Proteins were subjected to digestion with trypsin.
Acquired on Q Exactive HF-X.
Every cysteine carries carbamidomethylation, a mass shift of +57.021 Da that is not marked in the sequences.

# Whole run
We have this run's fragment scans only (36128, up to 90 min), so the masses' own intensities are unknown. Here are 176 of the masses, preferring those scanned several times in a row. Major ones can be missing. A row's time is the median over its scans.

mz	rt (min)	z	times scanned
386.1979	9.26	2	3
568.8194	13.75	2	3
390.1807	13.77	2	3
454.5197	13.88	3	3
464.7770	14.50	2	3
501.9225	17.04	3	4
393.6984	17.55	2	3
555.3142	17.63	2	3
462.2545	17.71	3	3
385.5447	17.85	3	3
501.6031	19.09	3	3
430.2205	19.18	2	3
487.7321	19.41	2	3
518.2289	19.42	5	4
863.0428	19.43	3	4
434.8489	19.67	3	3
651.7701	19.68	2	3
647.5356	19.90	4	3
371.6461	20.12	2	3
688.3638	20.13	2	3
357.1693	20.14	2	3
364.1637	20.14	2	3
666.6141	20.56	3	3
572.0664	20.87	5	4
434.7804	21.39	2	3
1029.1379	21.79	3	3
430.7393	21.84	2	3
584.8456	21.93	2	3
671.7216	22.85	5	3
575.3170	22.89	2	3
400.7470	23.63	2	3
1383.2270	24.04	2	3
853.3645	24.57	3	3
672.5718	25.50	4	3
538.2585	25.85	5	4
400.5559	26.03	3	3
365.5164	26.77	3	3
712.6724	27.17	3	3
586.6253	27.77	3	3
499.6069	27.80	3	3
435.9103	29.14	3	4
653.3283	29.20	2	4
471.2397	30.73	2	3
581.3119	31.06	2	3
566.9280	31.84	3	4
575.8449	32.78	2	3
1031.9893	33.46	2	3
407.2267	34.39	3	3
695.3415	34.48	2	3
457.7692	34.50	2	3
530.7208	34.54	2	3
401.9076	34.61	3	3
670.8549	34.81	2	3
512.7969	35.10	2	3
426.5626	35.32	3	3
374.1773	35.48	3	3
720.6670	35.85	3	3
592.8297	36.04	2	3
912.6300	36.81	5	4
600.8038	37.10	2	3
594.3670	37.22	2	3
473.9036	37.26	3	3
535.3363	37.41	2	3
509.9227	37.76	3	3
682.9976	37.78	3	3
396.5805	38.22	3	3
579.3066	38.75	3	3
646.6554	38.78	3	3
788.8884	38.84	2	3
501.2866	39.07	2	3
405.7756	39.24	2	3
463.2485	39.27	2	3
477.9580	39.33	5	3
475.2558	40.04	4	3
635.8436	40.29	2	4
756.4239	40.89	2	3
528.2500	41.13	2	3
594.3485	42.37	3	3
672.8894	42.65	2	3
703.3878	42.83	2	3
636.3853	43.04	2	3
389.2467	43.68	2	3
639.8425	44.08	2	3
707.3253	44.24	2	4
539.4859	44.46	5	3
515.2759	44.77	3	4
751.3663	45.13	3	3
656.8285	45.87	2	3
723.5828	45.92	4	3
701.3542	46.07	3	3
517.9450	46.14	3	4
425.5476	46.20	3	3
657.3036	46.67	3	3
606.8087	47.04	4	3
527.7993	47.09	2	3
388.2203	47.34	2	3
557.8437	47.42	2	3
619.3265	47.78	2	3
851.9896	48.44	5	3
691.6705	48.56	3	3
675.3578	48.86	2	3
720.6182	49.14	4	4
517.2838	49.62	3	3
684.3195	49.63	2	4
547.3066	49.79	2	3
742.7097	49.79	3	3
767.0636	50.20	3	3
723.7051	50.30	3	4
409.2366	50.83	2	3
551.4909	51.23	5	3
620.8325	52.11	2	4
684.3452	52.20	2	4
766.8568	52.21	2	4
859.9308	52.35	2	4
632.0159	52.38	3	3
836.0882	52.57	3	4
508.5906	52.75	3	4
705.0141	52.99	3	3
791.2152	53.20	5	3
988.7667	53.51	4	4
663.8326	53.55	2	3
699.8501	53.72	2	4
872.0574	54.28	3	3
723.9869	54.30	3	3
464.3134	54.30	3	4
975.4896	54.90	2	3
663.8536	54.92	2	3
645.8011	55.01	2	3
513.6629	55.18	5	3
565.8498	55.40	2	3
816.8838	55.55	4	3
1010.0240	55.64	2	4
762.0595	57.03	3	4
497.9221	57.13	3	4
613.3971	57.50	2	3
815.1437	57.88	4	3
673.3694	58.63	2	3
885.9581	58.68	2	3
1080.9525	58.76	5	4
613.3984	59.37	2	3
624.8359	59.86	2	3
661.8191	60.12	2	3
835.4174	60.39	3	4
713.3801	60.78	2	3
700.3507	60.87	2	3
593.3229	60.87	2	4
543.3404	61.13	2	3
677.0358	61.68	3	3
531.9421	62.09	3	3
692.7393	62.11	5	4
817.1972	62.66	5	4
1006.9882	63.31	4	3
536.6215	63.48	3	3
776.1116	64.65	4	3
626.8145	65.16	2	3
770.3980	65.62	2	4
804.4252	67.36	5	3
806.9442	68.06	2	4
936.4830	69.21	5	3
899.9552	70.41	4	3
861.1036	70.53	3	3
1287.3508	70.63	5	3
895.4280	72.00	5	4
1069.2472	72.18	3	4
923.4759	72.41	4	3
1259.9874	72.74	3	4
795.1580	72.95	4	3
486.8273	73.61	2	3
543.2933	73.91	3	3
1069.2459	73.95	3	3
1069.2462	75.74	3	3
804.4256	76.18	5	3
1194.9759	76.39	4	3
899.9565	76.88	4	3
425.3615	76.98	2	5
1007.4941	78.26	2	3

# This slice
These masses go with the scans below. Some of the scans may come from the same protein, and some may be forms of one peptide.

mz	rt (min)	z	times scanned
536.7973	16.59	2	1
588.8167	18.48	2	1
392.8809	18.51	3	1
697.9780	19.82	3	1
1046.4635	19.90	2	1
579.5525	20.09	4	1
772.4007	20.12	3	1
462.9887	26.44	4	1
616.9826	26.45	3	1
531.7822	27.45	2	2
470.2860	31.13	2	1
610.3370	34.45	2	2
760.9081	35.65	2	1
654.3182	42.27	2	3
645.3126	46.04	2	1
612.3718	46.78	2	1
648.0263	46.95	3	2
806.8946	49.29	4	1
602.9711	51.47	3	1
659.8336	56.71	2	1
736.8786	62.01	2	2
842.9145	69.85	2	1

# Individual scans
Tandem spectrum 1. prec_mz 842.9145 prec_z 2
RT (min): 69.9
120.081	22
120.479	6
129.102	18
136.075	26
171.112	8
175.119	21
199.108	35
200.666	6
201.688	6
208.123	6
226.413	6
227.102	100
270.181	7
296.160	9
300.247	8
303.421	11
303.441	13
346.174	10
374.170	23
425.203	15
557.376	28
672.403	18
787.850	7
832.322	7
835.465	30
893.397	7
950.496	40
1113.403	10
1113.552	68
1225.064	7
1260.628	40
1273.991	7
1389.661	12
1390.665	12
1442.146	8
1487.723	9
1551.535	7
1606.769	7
Explained peaks: 175.119 y1 +R; 557.376 y5; 672.403 y6 +D; 835.465 y7 +Y; 950.496 y8 +D; 1113.552 y9 +Y; 1260.628 y10 +F; 1389.661 y11 +E; 199.108 b2 +(fo)-GI; 296.160 b3 +P; 425.203 b4 +E; 171.112 a2; 227.102 int. PE; 374.170 int. PEF; 120.081 Imm-F; 136.075 Imm-Y; 1390.665 y11 iso1
Best hit: (fo)-GIPEFYDYDVALVR, probability 85%

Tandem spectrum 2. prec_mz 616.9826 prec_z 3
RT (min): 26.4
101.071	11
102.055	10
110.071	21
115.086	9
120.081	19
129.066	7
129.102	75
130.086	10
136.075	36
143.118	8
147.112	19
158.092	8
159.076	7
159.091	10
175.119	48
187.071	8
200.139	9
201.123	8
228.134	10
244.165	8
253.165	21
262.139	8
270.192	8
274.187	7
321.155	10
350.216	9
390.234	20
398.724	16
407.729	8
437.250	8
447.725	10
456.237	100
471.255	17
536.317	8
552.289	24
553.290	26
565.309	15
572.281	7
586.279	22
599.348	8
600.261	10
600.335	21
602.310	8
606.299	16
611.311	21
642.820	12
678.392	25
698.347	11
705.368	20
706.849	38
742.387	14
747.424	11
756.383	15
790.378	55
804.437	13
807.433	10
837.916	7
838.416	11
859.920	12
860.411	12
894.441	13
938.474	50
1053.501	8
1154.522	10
Explained peaks: 175.119 y1 +R; 437.250 y3 +VY; 565.309 y4 +Q; 678.392 y5 +I; 807.433 y6 +E; 938.474 y7 +M; 1053.501 y8 +D; 790.378 y13^2+; 270.192 b2 +IR; 398.724 b7^2+; 456.237 b8^2+ +D; 586.279 b10^2+ +ME; 642.820 b11^2+ +I; 706.849 b12^2+ +Q; 756.383 b13^2+ +V; 837.916 b14^2+ +Y; 158.092 y1-NH3; 321.155 y2-NH3; 859.920 y14-NH3^2+; 253.165 b2-NH3; 894.441 b8-NH3; 447.725 b8-NH3^2+; 1154.522 b10-NH3; 611.311 p-NH3^3+; 200.139 int. QV-CO; 228.134 int. QV; 101.071 Imm-Q; 102.055 Imm-E; 136.075 Imm-Y; 838.416 b14^2+ iso1
Best hit: IRGPTRDDMEIQVYR, probability 99%

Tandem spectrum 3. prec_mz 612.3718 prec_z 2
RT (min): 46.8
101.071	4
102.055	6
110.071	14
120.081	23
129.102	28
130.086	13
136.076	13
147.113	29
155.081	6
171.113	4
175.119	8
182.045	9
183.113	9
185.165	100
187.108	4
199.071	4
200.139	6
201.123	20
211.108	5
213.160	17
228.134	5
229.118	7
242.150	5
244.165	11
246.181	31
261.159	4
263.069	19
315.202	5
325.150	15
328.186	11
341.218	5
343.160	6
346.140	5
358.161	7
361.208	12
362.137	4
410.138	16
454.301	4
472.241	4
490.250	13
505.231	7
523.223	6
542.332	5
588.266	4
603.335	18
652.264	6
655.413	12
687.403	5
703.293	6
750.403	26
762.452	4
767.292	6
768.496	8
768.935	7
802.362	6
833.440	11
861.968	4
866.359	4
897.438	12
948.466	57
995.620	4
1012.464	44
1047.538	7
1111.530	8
Explained peaks: 147.113 y1 +K; 244.165 y2 +P; 315.202 y3 +A; 542.332 y5 +QV; 655.413 y6 +I; 768.496 y7 +I; 995.620 y9 +NL; 229.118 b2 +EV; 343.160 b3 +N; 129.102 y1-H2O; 130.086 y1-NH3; 211.108 b2-H2O; 325.150 b3-H2O; 102.055 a1; 201.123 a2; 101.071 Imm-Q
Best hit: EVNLIIQVAPK, probability 99%

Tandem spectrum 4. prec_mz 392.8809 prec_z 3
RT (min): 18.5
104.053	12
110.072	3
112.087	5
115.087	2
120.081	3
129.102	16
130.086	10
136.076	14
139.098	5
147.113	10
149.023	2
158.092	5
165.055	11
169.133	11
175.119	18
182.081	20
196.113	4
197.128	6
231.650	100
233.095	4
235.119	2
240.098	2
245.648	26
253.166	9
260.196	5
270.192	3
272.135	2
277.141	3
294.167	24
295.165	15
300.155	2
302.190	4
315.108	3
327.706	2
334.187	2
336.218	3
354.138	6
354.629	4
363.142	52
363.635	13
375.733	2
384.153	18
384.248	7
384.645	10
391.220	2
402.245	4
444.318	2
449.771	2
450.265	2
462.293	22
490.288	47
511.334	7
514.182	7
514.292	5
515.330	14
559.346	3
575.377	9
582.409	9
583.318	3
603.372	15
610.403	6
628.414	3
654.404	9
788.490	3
Explained peaks: 147.113 y1 +K; 260.196 y2 +L; 444.318 y4 +AL; 559.346 y5 +D; 788.490 y7 +TK; 129.102 y1-H2O; 130.086 y1-NH3; 449.771 y8-H2O^2+; 450.265 y8-NH3^2+; 514.292 y9-H2O^2+; 233.095 a2; 104.053 Imm-M
Best hit: MEQTKDALLK, probability 90%
Probable second peptide in the scan: RIIGAVR [z=2] - 175.119 y1; 270.192 b2; 402.245 y4; 511.334 b5; 515.330 y5; 610.403 b6; 628.414 y6

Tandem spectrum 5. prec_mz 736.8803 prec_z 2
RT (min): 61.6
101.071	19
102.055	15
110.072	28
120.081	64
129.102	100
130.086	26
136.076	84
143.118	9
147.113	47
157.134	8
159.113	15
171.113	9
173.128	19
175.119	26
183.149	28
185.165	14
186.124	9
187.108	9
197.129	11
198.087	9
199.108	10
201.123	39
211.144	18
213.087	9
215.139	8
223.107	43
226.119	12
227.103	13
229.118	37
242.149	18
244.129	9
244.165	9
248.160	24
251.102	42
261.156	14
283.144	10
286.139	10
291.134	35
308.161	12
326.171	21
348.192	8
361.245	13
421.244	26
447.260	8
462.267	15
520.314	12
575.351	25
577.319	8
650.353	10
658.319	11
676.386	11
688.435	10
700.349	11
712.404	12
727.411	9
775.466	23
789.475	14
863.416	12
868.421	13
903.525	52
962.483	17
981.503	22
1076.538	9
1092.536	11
Explained peaks: 147.113 y1 +K; 650.353 y6; 868.421 y7 +W(diox); 981.503 y8 +L; 251.102 b2 +SY; 129.102 y1-H2O; 130.086 y1-NH3; 1092.536 y9-NH3; 223.107 a2; 286.139 int. DAV; 101.071 Imm-Q; 120.081 Imm-F; 136.076 Imm-Y
Best hit: SYIQLW(diox)AFDAVK, probability 40%

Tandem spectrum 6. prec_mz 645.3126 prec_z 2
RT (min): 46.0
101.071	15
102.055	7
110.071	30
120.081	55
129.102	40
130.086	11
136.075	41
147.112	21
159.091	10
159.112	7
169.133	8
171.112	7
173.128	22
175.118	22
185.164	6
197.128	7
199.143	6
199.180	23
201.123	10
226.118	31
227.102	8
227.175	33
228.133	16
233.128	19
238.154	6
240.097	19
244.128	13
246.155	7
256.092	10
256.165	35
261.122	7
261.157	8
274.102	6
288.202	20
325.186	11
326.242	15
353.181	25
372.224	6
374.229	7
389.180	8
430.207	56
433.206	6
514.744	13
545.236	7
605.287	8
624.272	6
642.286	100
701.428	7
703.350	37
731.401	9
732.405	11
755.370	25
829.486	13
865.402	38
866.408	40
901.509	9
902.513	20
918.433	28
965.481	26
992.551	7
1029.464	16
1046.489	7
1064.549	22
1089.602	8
Explained peaks: 147.112 y1 +K; 430.207 y3 +WD(-h2o); 545.236 y4 +D; 642.286 y5 +P; 755.370 y6 +L; 918.433 y7 +Y; 244.128 b3 +GSV; 1046.489 b9; 129.102 y1-H2O; 130.086 y1-NH3; 227.102 y2-NH3; 624.272 y5-H2O; 514.744 y8-H2O^2+; 226.118 b3-H2O; 1029.464 b9-NH3; 101.071 Imm-Q; 136.075 Imm-Y; 159.091 Imm-W
Best hit: GSVQYLPDWD(-h2o)K, probability 75% / GSVQYLPD(-h2o)WDK, probability 5%

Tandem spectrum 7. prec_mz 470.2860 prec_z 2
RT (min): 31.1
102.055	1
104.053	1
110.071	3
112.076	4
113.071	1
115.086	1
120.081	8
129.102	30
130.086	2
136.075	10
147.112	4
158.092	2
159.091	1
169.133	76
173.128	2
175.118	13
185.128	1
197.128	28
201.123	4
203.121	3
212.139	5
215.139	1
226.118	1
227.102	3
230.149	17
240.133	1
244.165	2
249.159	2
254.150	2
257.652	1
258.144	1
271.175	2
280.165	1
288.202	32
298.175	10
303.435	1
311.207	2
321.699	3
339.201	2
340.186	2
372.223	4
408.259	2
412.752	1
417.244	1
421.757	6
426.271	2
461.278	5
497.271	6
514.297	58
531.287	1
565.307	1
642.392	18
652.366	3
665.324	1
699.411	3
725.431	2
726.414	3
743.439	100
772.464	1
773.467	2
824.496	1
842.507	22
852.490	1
Explained peaks: 175.118 y1 +R; 288.202 y2 +I; 417.244 y3 +E; 514.297 y4 +P; 257.652 y4^2+; 642.392 y5 +K; 321.699 y5^2+; 743.439 y6 +T; 372.223 y6^2+; 842.507 y7 +V; 421.757 y7^2+; 197.128 b2 +PV; 298.175 b3 +T; 426.271 b4 +K; 652.366 b6 +PE; 158.092 y1-NH3; 271.175 y2-NH3; 497.271 y4-NH3; 725.431 y6-H2O; 726.414 y6-NH3; 824.496 y7-H2O; 412.752 y7-H2O^2+; 280.165 b3-H2O; 408.259 b4-H2O; 169.133 a2; 461.278 p-H2O^2+; 173.128 int. VT-CO; 201.123 int. VT; 212.139 int. TK-H2O; 227.102 int. PE; 230.149 int. TK; 340.186 int. PEI; 102.055 Imm-E
Best hit: PVTKPEIR, probability 99%

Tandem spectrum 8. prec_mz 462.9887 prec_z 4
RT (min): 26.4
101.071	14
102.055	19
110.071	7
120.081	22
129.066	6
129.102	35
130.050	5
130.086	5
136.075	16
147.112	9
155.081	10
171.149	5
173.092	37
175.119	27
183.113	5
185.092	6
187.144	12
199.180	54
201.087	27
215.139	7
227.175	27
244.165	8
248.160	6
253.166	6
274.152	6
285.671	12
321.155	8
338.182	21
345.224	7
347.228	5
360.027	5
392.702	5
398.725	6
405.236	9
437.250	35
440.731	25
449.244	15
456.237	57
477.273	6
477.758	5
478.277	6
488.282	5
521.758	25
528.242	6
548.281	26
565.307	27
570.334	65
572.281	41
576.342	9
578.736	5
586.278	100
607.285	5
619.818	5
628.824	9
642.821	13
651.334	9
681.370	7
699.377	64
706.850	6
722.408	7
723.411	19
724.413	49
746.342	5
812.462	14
Same neutral mass as scan 2, in a different charge state and at about the same time. Shared peaks include that scan's b7^2+, b8^2+, b10^2+, b11^2+, b12^2+, y1, y3 and y4.
Explained peaks: 175.119 y1 +R; 338.182 y2 +Y; 437.250 y3 +V; 565.307 y4 +Q; 398.725 b7^2+; 456.237 b8^2+ +D; 521.758 b9^2+ +M; 586.278 b10^2+ +E; 642.821 b11^2+ +I; 706.850 b12^2+ +Q; 321.155 y2-NH3; 548.281 y4-NH3; 253.166 b2-NH3; 101.071 Imm-Q; 102.055 Imm-E; 136.075 Imm-Y
Best hit: IRGPTRDDMEIQVYR, probability 99%

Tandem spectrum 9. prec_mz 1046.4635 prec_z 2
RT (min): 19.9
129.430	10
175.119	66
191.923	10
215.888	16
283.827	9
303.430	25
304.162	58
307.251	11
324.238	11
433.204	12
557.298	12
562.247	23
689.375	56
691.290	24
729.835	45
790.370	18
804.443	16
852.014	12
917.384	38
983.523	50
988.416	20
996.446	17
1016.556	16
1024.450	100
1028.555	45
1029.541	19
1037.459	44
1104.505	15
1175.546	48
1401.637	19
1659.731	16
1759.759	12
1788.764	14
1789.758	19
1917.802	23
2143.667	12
Explained peaks: 175.119 y1 +R; 304.162 y2 +E; 433.204 y3 +E; 562.247 y4 +E; 691.290 y5 +E; 917.384 y7 +PE; 988.416 y8 +A; 729.835 y11^2+ +RQW; 790.370 b7; 1104.505 b9 +QW; 1175.546 b10 +A; 1401.637 b12 +PE; 1659.731 b14 +EE; 1788.764 b15 +E; 1917.802 b16 +E; 1037.459 p-H2O^2+; 1789.758 b15 iso1
Best hit: TSQTSERQWAPEEEEER, probability 99%

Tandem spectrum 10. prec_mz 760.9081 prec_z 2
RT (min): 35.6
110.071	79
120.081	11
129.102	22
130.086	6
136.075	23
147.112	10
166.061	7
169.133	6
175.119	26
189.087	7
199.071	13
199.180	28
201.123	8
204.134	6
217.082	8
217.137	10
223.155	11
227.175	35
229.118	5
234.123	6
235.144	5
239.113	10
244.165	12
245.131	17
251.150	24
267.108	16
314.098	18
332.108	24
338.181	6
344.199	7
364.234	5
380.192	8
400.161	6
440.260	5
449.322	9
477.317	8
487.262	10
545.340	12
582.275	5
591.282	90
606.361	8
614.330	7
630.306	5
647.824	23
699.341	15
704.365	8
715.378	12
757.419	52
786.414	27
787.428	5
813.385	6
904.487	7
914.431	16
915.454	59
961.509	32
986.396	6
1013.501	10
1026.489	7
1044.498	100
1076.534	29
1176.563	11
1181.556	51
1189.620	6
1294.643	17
Explained peaks: 175.119 y1 +R; 338.181 y2 +Y; 614.330 y4 +YI; 715.378 y5 +T; 786.414 y6 +A; 915.454 y7 +E; 1044.498 y8 +E; 1181.556 y9 +H; 591.282 y9^2+; 1294.643 y10 +L; 647.824 y10^2+; 704.365 y11^2+ +L; 227.175 b2 +LL; 477.317 b4 +LH; 606.361 b5 +E; 1026.489 y8-H2O; 582.275 y9-H2O^2+; 199.180 a2; 449.322 a4; 223.155 int. LH-CO; 239.113 int. HE-CO; 251.150 int. LH; 267.108 int. HE; 364.234 int. LLH; 380.192 int. LHE; 110.071 Imm-H; 136.075 Imm-Y
Best hit: LLLHEEATYIYR, probability 99%

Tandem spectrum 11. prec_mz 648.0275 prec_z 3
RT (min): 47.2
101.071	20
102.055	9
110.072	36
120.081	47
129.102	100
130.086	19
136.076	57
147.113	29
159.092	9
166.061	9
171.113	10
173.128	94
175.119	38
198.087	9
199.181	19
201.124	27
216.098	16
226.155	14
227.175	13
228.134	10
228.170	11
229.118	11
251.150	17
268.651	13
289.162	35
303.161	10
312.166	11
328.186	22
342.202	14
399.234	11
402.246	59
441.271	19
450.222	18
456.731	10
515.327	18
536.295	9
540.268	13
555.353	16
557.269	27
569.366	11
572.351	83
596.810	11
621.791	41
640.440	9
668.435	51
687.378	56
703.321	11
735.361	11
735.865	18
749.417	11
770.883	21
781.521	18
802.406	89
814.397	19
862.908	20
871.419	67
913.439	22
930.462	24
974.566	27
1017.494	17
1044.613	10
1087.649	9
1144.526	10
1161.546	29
Explained peaks: 175.119 y1 +R; 289.162 y2 +N; 402.246 y3 +I; 515.327 y4 +L; 572.351 y5 +G; 687.378 y6 +D; 802.406 y7 +D; 930.462 y8 +Q; 1017.494 y9 +S; 1161.546 y11 +GS; 228.170 b2 +VK; 555.353 b5 +VDL; 668.435 b6 +L; 781.521 b7 +I; 913.439 y8-NH3; 456.731 y8-H2O^2+; 1144.526 y11-NH3; 640.440 a6; 328.186 int. VDL; 342.202 int. DLL; 441.271 int. VDLL; 101.071 Imm-Q
Best hit: VKVDLLIGSSQDDGLINR, probability 99%

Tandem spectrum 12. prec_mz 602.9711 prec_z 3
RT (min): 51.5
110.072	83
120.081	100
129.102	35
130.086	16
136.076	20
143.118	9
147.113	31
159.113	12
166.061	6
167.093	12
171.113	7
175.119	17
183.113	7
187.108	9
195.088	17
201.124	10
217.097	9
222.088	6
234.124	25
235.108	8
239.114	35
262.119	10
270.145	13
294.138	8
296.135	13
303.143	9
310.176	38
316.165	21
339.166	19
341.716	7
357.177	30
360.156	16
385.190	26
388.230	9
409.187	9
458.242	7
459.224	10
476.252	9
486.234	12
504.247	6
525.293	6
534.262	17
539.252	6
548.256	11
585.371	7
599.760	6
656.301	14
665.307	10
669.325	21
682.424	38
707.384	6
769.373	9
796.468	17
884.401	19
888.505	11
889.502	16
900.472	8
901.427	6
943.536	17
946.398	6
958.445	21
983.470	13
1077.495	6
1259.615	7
Explained peaks: 147.113 y1 +K; 310.176 y2 +Y; 669.325 y5 +PFD; 239.114 b2 +TH; 296.135 b3 +G; 707.384 b7; 129.102 y1-H2O; 130.086 y1-NH3; 360.156 int. PFD; 110.072 Imm-H; 120.081 Imm-F; 136.076 Imm-Y
Best hit: THGLLGQFFHPFDYK, probability 90%
Probable second peptide in the scan: NFFNPPIISR [z=2] - 175.119 y1; 262.119 b2; 409.187 b3; 585.371 y5; 682.424 y6; 796.468 y7; 943.536 y8

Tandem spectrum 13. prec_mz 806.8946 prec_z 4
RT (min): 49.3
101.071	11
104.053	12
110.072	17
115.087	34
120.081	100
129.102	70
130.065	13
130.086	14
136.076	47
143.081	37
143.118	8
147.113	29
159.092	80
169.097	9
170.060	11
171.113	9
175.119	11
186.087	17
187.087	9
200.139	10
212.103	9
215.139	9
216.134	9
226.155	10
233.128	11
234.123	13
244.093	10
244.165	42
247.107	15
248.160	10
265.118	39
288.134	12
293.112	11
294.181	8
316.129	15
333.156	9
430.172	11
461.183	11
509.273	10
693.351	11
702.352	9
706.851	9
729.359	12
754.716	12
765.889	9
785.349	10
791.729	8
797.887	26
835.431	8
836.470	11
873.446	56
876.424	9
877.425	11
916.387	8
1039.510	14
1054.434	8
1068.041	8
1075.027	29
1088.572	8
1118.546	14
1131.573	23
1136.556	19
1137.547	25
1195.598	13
Explained peaks: 147.113 y1 +K; 248.160 y2 +T; 873.446 y8; 1088.572 y10 +SK; 702.352 y13^2+ +PSM; 1039.510 y19^2+; 1075.027 y20^2+ +A; 1131.573 y21^2+ +I; 754.716 y21^3+; 1195.598 y22^2+ +Q; 293.112 b2 +EY; 129.102 y1-H2O; 130.086 y1-NH3; 461.183 b3-H2O; 265.118 a2; 430.172 int. WEN; 101.071 Imm-Q; 104.053 Imm-M; 136.076 Imm-Y; 159.092 Imm-W
Best hit: EYWENLQIASGRPYNPSMSKPDAWGVTK, probability 90%

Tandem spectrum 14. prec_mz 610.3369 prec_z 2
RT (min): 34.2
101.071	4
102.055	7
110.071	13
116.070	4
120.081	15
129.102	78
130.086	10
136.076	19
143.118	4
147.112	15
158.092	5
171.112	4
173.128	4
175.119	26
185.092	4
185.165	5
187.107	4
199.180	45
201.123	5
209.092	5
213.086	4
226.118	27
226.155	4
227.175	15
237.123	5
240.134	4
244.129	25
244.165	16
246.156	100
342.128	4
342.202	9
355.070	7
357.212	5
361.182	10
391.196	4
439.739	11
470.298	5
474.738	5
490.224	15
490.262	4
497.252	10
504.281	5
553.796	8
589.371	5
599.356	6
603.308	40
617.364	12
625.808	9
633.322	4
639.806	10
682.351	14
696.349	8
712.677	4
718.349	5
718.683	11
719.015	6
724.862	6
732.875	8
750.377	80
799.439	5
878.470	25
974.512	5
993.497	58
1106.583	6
Explained peaks: 175.119 y1 +R; 246.156 y2 +A; 361.182 y3 +D; 490.224 y4 +E; 603.308 y5 +I; 750.377 y6 +F; 878.470 y7 +K; 439.739 y7^2+; 993.497 y8 +D; 497.252 y8^2+; 1106.583 y9 +L; 553.796 y9^2+; 227.175 b2 +LL; 342.202 b3 +D; 470.298 b4 +K; 617.364 b5 +F; 974.512 b8 +IED; 158.092 y1-NH3; 599.356 b5-H2O; 357.212 b6-NH3^2+; 199.180 a2; 589.371 a5; 244.129 int. DK; 391.196 int. DKF; 504.281 int. LDKF; 102.055 Imm-E; 120.081 Imm-F
Best hit: LLDKFIEDAR, probability 99%

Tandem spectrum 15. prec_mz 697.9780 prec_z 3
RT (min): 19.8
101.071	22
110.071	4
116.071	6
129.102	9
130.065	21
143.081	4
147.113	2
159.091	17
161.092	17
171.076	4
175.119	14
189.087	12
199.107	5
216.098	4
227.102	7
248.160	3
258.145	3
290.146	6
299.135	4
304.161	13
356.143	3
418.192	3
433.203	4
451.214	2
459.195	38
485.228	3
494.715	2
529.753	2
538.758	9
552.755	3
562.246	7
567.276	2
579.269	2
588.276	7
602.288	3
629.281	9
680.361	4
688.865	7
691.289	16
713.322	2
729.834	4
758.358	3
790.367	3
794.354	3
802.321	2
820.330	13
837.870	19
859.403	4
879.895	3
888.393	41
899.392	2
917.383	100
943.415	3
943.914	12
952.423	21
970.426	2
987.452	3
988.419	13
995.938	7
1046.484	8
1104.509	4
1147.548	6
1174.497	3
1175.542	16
The same neutral mass as scan 9, at another charge and at about the same time. Recurring here: scan 9's y1, y2, y3, y4, y5, y7, y8 and y11^2+.
Explained peaks: 175.119 y1 +R; 304.161 y2 +E; 433.203 y3 +E; 562.246 y4 +E; 691.289 y5 +E; 820.330 y6 +E; 917.383 y7 +P; 459.195 y7^2+; 988.419 y8 +A; 494.715 y8^2+; 1174.497 y9 +W; 729.834 y11^2+ +RQ; 794.354 y12^2+ +E; 837.870 y13^2+ +S; 888.393 y14^2+ +T; 952.423 y15^2+ +Q; 995.938 y16^2+ +S; 189.087 b2 +TS; 418.192 b4 +QT; 790.367 b7 +SER; 1104.509 b9 +QW; 552.755 b9^2+; 1175.542 b10 +A; 588.276 b10^2+; 802.321 y6-H2O; 943.415 y15-H2O^2+; 943.914 y15-NH3^2+; 171.076 b2-H2O; 299.135 b3-H2O; 579.269 b10-H2O^2+; 161.092 a2; 1147.548 a10; 199.107 int. PE-CO; 216.098 int. SQ; 227.102 int. PE; 356.143 int. PEE; 101.071 Imm-Q; 159.091 Imm-W
Best hit: TSQTSERQWAPEEEEER, probability 99%

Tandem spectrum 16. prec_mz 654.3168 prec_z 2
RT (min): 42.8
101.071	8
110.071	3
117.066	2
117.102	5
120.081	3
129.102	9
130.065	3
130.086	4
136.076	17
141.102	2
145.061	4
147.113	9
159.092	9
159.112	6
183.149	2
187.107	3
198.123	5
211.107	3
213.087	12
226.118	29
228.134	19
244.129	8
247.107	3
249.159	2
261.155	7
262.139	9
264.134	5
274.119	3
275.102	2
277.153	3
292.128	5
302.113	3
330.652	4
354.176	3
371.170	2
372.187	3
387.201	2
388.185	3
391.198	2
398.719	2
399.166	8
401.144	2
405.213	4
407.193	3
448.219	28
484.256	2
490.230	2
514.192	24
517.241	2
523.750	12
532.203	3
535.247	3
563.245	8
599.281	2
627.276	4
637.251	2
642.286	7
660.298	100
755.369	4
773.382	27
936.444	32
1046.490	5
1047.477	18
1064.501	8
Explained peaks: 147.113 y1 +K; 262.139 y2 +D; 448.219 y3 +W; 563.245 y4 +D; 660.298 y5 +P; 330.652 y5^2+; 773.382 y6 +L; 936.444 y7 +Y; 1064.501 y8 +Q; 145.061 b2 +GS; 244.129 b3 +V; 372.187 b4 +Q; 535.247 b5 +Y; 1046.490 b9; 129.102 y1-H2O; 130.086 y1-NH3; 642.286 y5-H2O; 755.369 y6-H2O; 1047.477 y8-NH3; 523.750 y8-H2O^2+; 226.118 b3-H2O; 354.176 b4-H2O; 517.241 b5-H2O; 117.066 a2; 159.112 int. SV-CO; 187.107 int. SV; 213.087 int. PD; 228.134 int. VQ; 249.159 int. YL-CO; 264.134 int. QY-CO; 274.119 int. DW-CO; 277.153 int. YL; 292.128 int. QY; 302.113 int. DW; 391.198 int. VQY; 399.166 int. PDW; 405.213 int. QYL; 514.192 int. PDWD; 101.071 Imm-Q; 136.076 Imm-Y; 159.092 Imm-W
Best hit: GSVQYLPDWDK, probability 99%

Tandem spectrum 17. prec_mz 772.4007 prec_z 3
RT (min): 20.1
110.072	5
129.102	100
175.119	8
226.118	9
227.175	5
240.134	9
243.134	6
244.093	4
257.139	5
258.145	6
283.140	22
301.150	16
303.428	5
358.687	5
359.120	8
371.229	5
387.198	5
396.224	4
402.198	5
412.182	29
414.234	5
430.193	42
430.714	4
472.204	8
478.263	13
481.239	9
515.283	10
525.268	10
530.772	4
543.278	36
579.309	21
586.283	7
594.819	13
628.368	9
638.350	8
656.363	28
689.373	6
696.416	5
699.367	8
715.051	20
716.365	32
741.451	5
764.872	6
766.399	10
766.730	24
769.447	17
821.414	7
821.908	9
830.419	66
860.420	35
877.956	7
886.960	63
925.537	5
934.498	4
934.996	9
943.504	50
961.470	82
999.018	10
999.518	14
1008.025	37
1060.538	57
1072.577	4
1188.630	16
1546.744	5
Explained peaks: 175.119 y1 +R; 478.263 y4 +TTT; 579.309 y5 +T; 716.365 y6 +H; 358.687 y6^2+; 387.198 y7^2+ +G; 860.420 y8 +S; 430.714 y8^2+; 961.470 y9 +T; 481.239 y9^2+; 1060.538 y10 +V; 530.772 y10^2+; 1188.630 y11 +K; 594.819 y11^2+; 1546.744 y14 +DNE; 830.419 y15^2+ +I; 886.960 y16^2+ +L; 943.504 y17^2+ +L; 1008.025 y18^2+ +E; 715.051 y19^3+ +K; 301.150 b3 +GDK; 430.193 b4 +E; 543.278 b5 +L; 656.363 b6 +L; 769.447 b7 +I; 764.872 y14-H2O^2+; 821.414 y15-H2O^2+; 821.908 y15-NH3^2+; 877.956 y16-H2O^2+; 934.498 y17-H2O^2+; 934.996 y17-NH3^2+; 999.018 y18-H2O^2+; 999.518 y18-NH3^2+; 283.140 b3-H2O; 412.182 b4-H2O; 525.268 b5-H2O; 638.350 b6-H2O; 402.198 a4; 515.283 a5; 628.368 a6; 741.451 a7; 766.399 p-H2O^3+; 766.730 p-NH3^3+; 227.175 int. LL; 240.134 int. KE-H2O; 243.134 int. EL; 244.093 int. NE; 258.145 int. KE; 359.120 int. DNE; 371.229 int. KEL; 472.204 int. IDNE; 110.072 Imm-H
Best hit: GDKELLIDNEKVTSGHTTTTR, probability 99%

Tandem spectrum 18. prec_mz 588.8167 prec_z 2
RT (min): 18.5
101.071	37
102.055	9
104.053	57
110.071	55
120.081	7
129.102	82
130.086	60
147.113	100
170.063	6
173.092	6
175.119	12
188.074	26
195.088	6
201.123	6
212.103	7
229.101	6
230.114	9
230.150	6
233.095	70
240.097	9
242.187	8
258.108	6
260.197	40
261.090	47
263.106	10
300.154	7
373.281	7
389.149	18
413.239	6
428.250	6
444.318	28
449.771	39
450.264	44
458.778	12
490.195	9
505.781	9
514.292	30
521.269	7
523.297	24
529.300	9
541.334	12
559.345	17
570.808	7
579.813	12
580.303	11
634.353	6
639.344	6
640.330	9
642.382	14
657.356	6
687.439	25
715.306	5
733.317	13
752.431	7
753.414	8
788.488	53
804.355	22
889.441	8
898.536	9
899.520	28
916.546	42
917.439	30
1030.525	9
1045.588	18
Same neutral mass as scan 4, at another charge and at about the same time. Shared peaks include that scan's y1, y2, y4, y5 and y7.
Explained peaks: 147.113 y1 +K; 260.197 y2 +L; 373.281 y3 +L; 444.318 y4 +A; 559.345 y5 +D; 687.439 y6 +K; 788.488 y7 +T; 916.546 y8 +Q; 458.778 y8^2+; 1045.588 y9 +E; 523.297 y9^2+; 261.090 b2 +ME; 389.149 b3 +Q; 490.195 b4 +T; 733.317 b6 +KD; 804.355 b7 +A; 917.439 b8 +L; 1030.525 b9 +L; 129.102 y1-H2O; 130.086 y1-NH3; 242.187 y2-H2O; 541.334 y5-H2O; 898.536 y8-H2O; 899.520 y8-NH3; 449.771 y8-H2O^2+; 450.264 y8-NH3^2+; 514.292 y9-H2O^2+; 715.306 b6-H2O; 233.095 a2; 889.441 a8; 579.813 p-H2O^2+; 580.303 p-NH3^2+; 212.103 int. QT-H2O; 230.114 int. QT; 230.150 int. TK; 240.097 int. EQ-H2O; 258.108 int. EQ; 300.154 int. DAL; 413.239 int. DALL; 428.250 int. KDAL; 101.071 Imm-Q; 102.055 Imm-E; 104.053 Imm-M
Best hit: MEQTKDALLK, probability 99%

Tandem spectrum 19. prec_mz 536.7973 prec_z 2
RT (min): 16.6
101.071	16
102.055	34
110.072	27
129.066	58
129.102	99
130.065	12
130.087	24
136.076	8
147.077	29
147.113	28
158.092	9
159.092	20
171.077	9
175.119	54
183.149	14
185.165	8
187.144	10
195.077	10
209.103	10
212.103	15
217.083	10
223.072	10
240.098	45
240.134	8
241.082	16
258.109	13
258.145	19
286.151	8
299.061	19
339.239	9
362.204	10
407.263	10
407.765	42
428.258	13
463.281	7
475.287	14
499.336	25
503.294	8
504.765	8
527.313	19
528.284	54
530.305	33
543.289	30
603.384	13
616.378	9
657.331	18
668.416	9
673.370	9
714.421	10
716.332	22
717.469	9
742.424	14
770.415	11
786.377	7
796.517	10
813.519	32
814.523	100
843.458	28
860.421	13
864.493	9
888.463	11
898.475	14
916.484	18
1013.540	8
Explained peaks: 175.119 y1 +R; 530.305 y4 +NIQ; 916.484 y8; 428.258 b4; 543.289 b5 +D; 657.331 b6 +N; 770.415 b7 +I; 898.475 b8 +Q; 158.092 y1-NH3; 286.151 y2-NH3; 742.424 a7; 528.284 p-NH3^2+; 101.071 Imm-Q
Best hit: RGLTDNIQR, probability 99%

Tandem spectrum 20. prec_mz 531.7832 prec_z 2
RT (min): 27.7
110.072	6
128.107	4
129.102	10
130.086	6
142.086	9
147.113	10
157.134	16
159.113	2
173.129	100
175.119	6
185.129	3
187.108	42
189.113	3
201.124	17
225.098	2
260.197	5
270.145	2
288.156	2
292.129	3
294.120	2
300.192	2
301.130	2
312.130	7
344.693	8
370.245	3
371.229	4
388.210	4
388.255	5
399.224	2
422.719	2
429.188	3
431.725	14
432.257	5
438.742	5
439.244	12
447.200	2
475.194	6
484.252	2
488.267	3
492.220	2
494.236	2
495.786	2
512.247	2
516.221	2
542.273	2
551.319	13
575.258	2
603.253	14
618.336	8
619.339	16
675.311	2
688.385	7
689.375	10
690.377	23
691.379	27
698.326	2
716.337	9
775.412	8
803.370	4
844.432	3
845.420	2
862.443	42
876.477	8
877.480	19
Explained peaks: 147.113 y1 +K; 260.197 y2 +L; 388.255 y3 +Q; 551.319 y4 +Y; 688.385 y5 +H; 344.693 y5^2+; 775.412 y6 +S; 388.210 y6^2+; 862.443 y7 +S; 431.725 y7^2+; 488.267 y8^2+ +I; 201.124 b2 +SI; 288.156 b3 +S; 512.247 b5 +SH; 675.311 b6 +Y; 803.370 b7 +Q; 129.102 y1-H2O; 130.086 y1-NH3; 370.245 y3-H2O; 371.229 y3-NH3; 844.432 y7-H2O; 845.420 y7-NH3; 422.719 y7-H2O^2+; 270.145 b3-H2O; 494.236 b5-H2O; 173.129 a2; 484.252 a5; 225.098 int. SH; 292.129 int. YQ; 294.120 int. SSH-H2O; 301.130 int. HY; 312.130 int. SSH; 429.188 int. HYQ; 475.194 int. SSHY; 516.221 int. SHYQ; 542.273 int. HYQL; 110.072 Imm-H
Best hit: SISSHYQLK, probability 99%

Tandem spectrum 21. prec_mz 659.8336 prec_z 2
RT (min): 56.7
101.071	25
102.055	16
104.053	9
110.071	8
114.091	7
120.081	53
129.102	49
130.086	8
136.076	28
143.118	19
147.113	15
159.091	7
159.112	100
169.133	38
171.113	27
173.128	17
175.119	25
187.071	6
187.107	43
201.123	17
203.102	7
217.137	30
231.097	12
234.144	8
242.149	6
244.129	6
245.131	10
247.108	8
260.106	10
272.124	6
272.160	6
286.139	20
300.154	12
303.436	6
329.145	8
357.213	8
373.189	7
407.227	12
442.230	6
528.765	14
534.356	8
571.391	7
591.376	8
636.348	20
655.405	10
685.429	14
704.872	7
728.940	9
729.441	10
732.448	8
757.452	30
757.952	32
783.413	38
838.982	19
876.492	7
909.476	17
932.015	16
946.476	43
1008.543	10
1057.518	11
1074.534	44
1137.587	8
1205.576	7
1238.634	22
Explained peaks: 175.119 y1 +R; 636.348 y5; 783.413 y6 +F; 946.476 y7 +Y; 1074.534 y8 +Q; 1205.576 y9 +M; 245.131 b2 +IM; 373.189 b3 +Q; 528.765 y8-H2O^2+; 217.137 a2; 101.071 Imm-Q; 104.053 Imm-M; 120.081 Imm-F; 136.076 Imm-Y
Best hit: IMQYFSNFIR, probability 99%

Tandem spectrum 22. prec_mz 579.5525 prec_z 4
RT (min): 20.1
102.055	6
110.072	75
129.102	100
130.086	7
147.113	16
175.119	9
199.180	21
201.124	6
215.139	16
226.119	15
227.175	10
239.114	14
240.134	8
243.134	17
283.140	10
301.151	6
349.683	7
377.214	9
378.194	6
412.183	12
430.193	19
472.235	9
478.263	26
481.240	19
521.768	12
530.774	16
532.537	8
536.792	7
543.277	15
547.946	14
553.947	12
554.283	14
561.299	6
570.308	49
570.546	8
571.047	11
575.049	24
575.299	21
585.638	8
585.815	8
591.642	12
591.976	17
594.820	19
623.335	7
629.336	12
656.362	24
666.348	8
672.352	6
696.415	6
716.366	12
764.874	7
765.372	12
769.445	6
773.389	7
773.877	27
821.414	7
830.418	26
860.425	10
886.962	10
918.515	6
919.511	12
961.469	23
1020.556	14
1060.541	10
The same neutral mass as scan 17, in a different charge state and at about the same time. Shared peaks include that scan's y8, y9, y9^2+, y10, y10^2+, y11^2+, y15^2+ and y16^2+.
Explained peaks: 175.119 y1 +R; 377.214 y3 +TT; 478.263 y4 +T; 716.366 y6 +HT; 773.389 y7 +G; 860.425 y8 +S; 961.469 y9 +T; 481.240 y9^2+; 1060.541 y10 +V; 530.774 y10^2+; 594.820 y11^2+ +K; 773.877 y14^2+ +DNE; 830.418 y15^2+ +I; 553.947 y15^3+; 886.962 y16^2+ +L; 591.642 y16^3+; 629.336 y17^3+ +L; 672.352 y18^3+ +E; 301.151 b3 +GDK; 430.193 b4 +E; 543.277 b5 +L; 656.362 b6 +L; 769.445 b7 +I; 561.299 y5-H2O; 349.683 y6-H2O^2+; 378.194 y7-H2O^2+; 472.235 y9-H2O^2+; 521.768 y10-H2O^2+; 585.815 y11-H2O^2+; 764.874 y14-H2O^2+; 821.414 y15-H2O^2+; 283.140 b3-H2O; 412.183 b4-H2O; 575.049 p-H2O^4+; 575.299 p-NH3^4+; 199.180 int. LL-CO; 201.124 int. VT; 215.139 int. EL-CO; 227.175 int. LL; 239.114 int. HT; 243.134 int. EL; 102.055 Imm-E; 110.072 Imm-H; 554.283 y15^3+ iso1; 591.976 y16^3+ iso1; 765.372 y14-H2O^2+ iso1
Best hit: GDKELLIDNEKVTSGHTTTTR, probability 99%

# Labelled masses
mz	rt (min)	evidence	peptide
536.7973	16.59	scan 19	RGLTDNIQR
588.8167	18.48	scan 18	MEQTKDALLK
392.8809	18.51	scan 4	MEQTKDALLK
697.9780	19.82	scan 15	TSQTSERQWAPEEEEER
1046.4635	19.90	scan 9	TSQTSERQWAPEEEEER
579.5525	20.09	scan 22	GDKELLIDNEKVTSGHTTTTR
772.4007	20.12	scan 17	GDKELLIDNEKVTSGHTTTTR
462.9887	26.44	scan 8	IRGPTRDDMEIQVYR
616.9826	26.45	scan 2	IRGPTRDDMEIQVYR
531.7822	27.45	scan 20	SISSHYQLK
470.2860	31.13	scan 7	PVTKPEIR
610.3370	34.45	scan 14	LLDKFIEDAR
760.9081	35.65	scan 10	LLLHEEATYIYR
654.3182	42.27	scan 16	GSVQYLPDWDK
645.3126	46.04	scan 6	GSVQYLPDWD(-h2o)K (site uncertain)
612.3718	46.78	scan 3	EVNLIIQVAPK
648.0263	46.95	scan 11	VKVDLLIGSSQDDGLINR
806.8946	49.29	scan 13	EYWENLQIASGRPYNPSMSKPDAWGVTK
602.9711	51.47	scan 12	THGLLGQFFHPFDYK
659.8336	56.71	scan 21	IMQYFSNFIR
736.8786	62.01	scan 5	SYIQLW(diox)AFDAVK (only a guess)
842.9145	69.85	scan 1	(fo)-GIPEFYDYDVALVR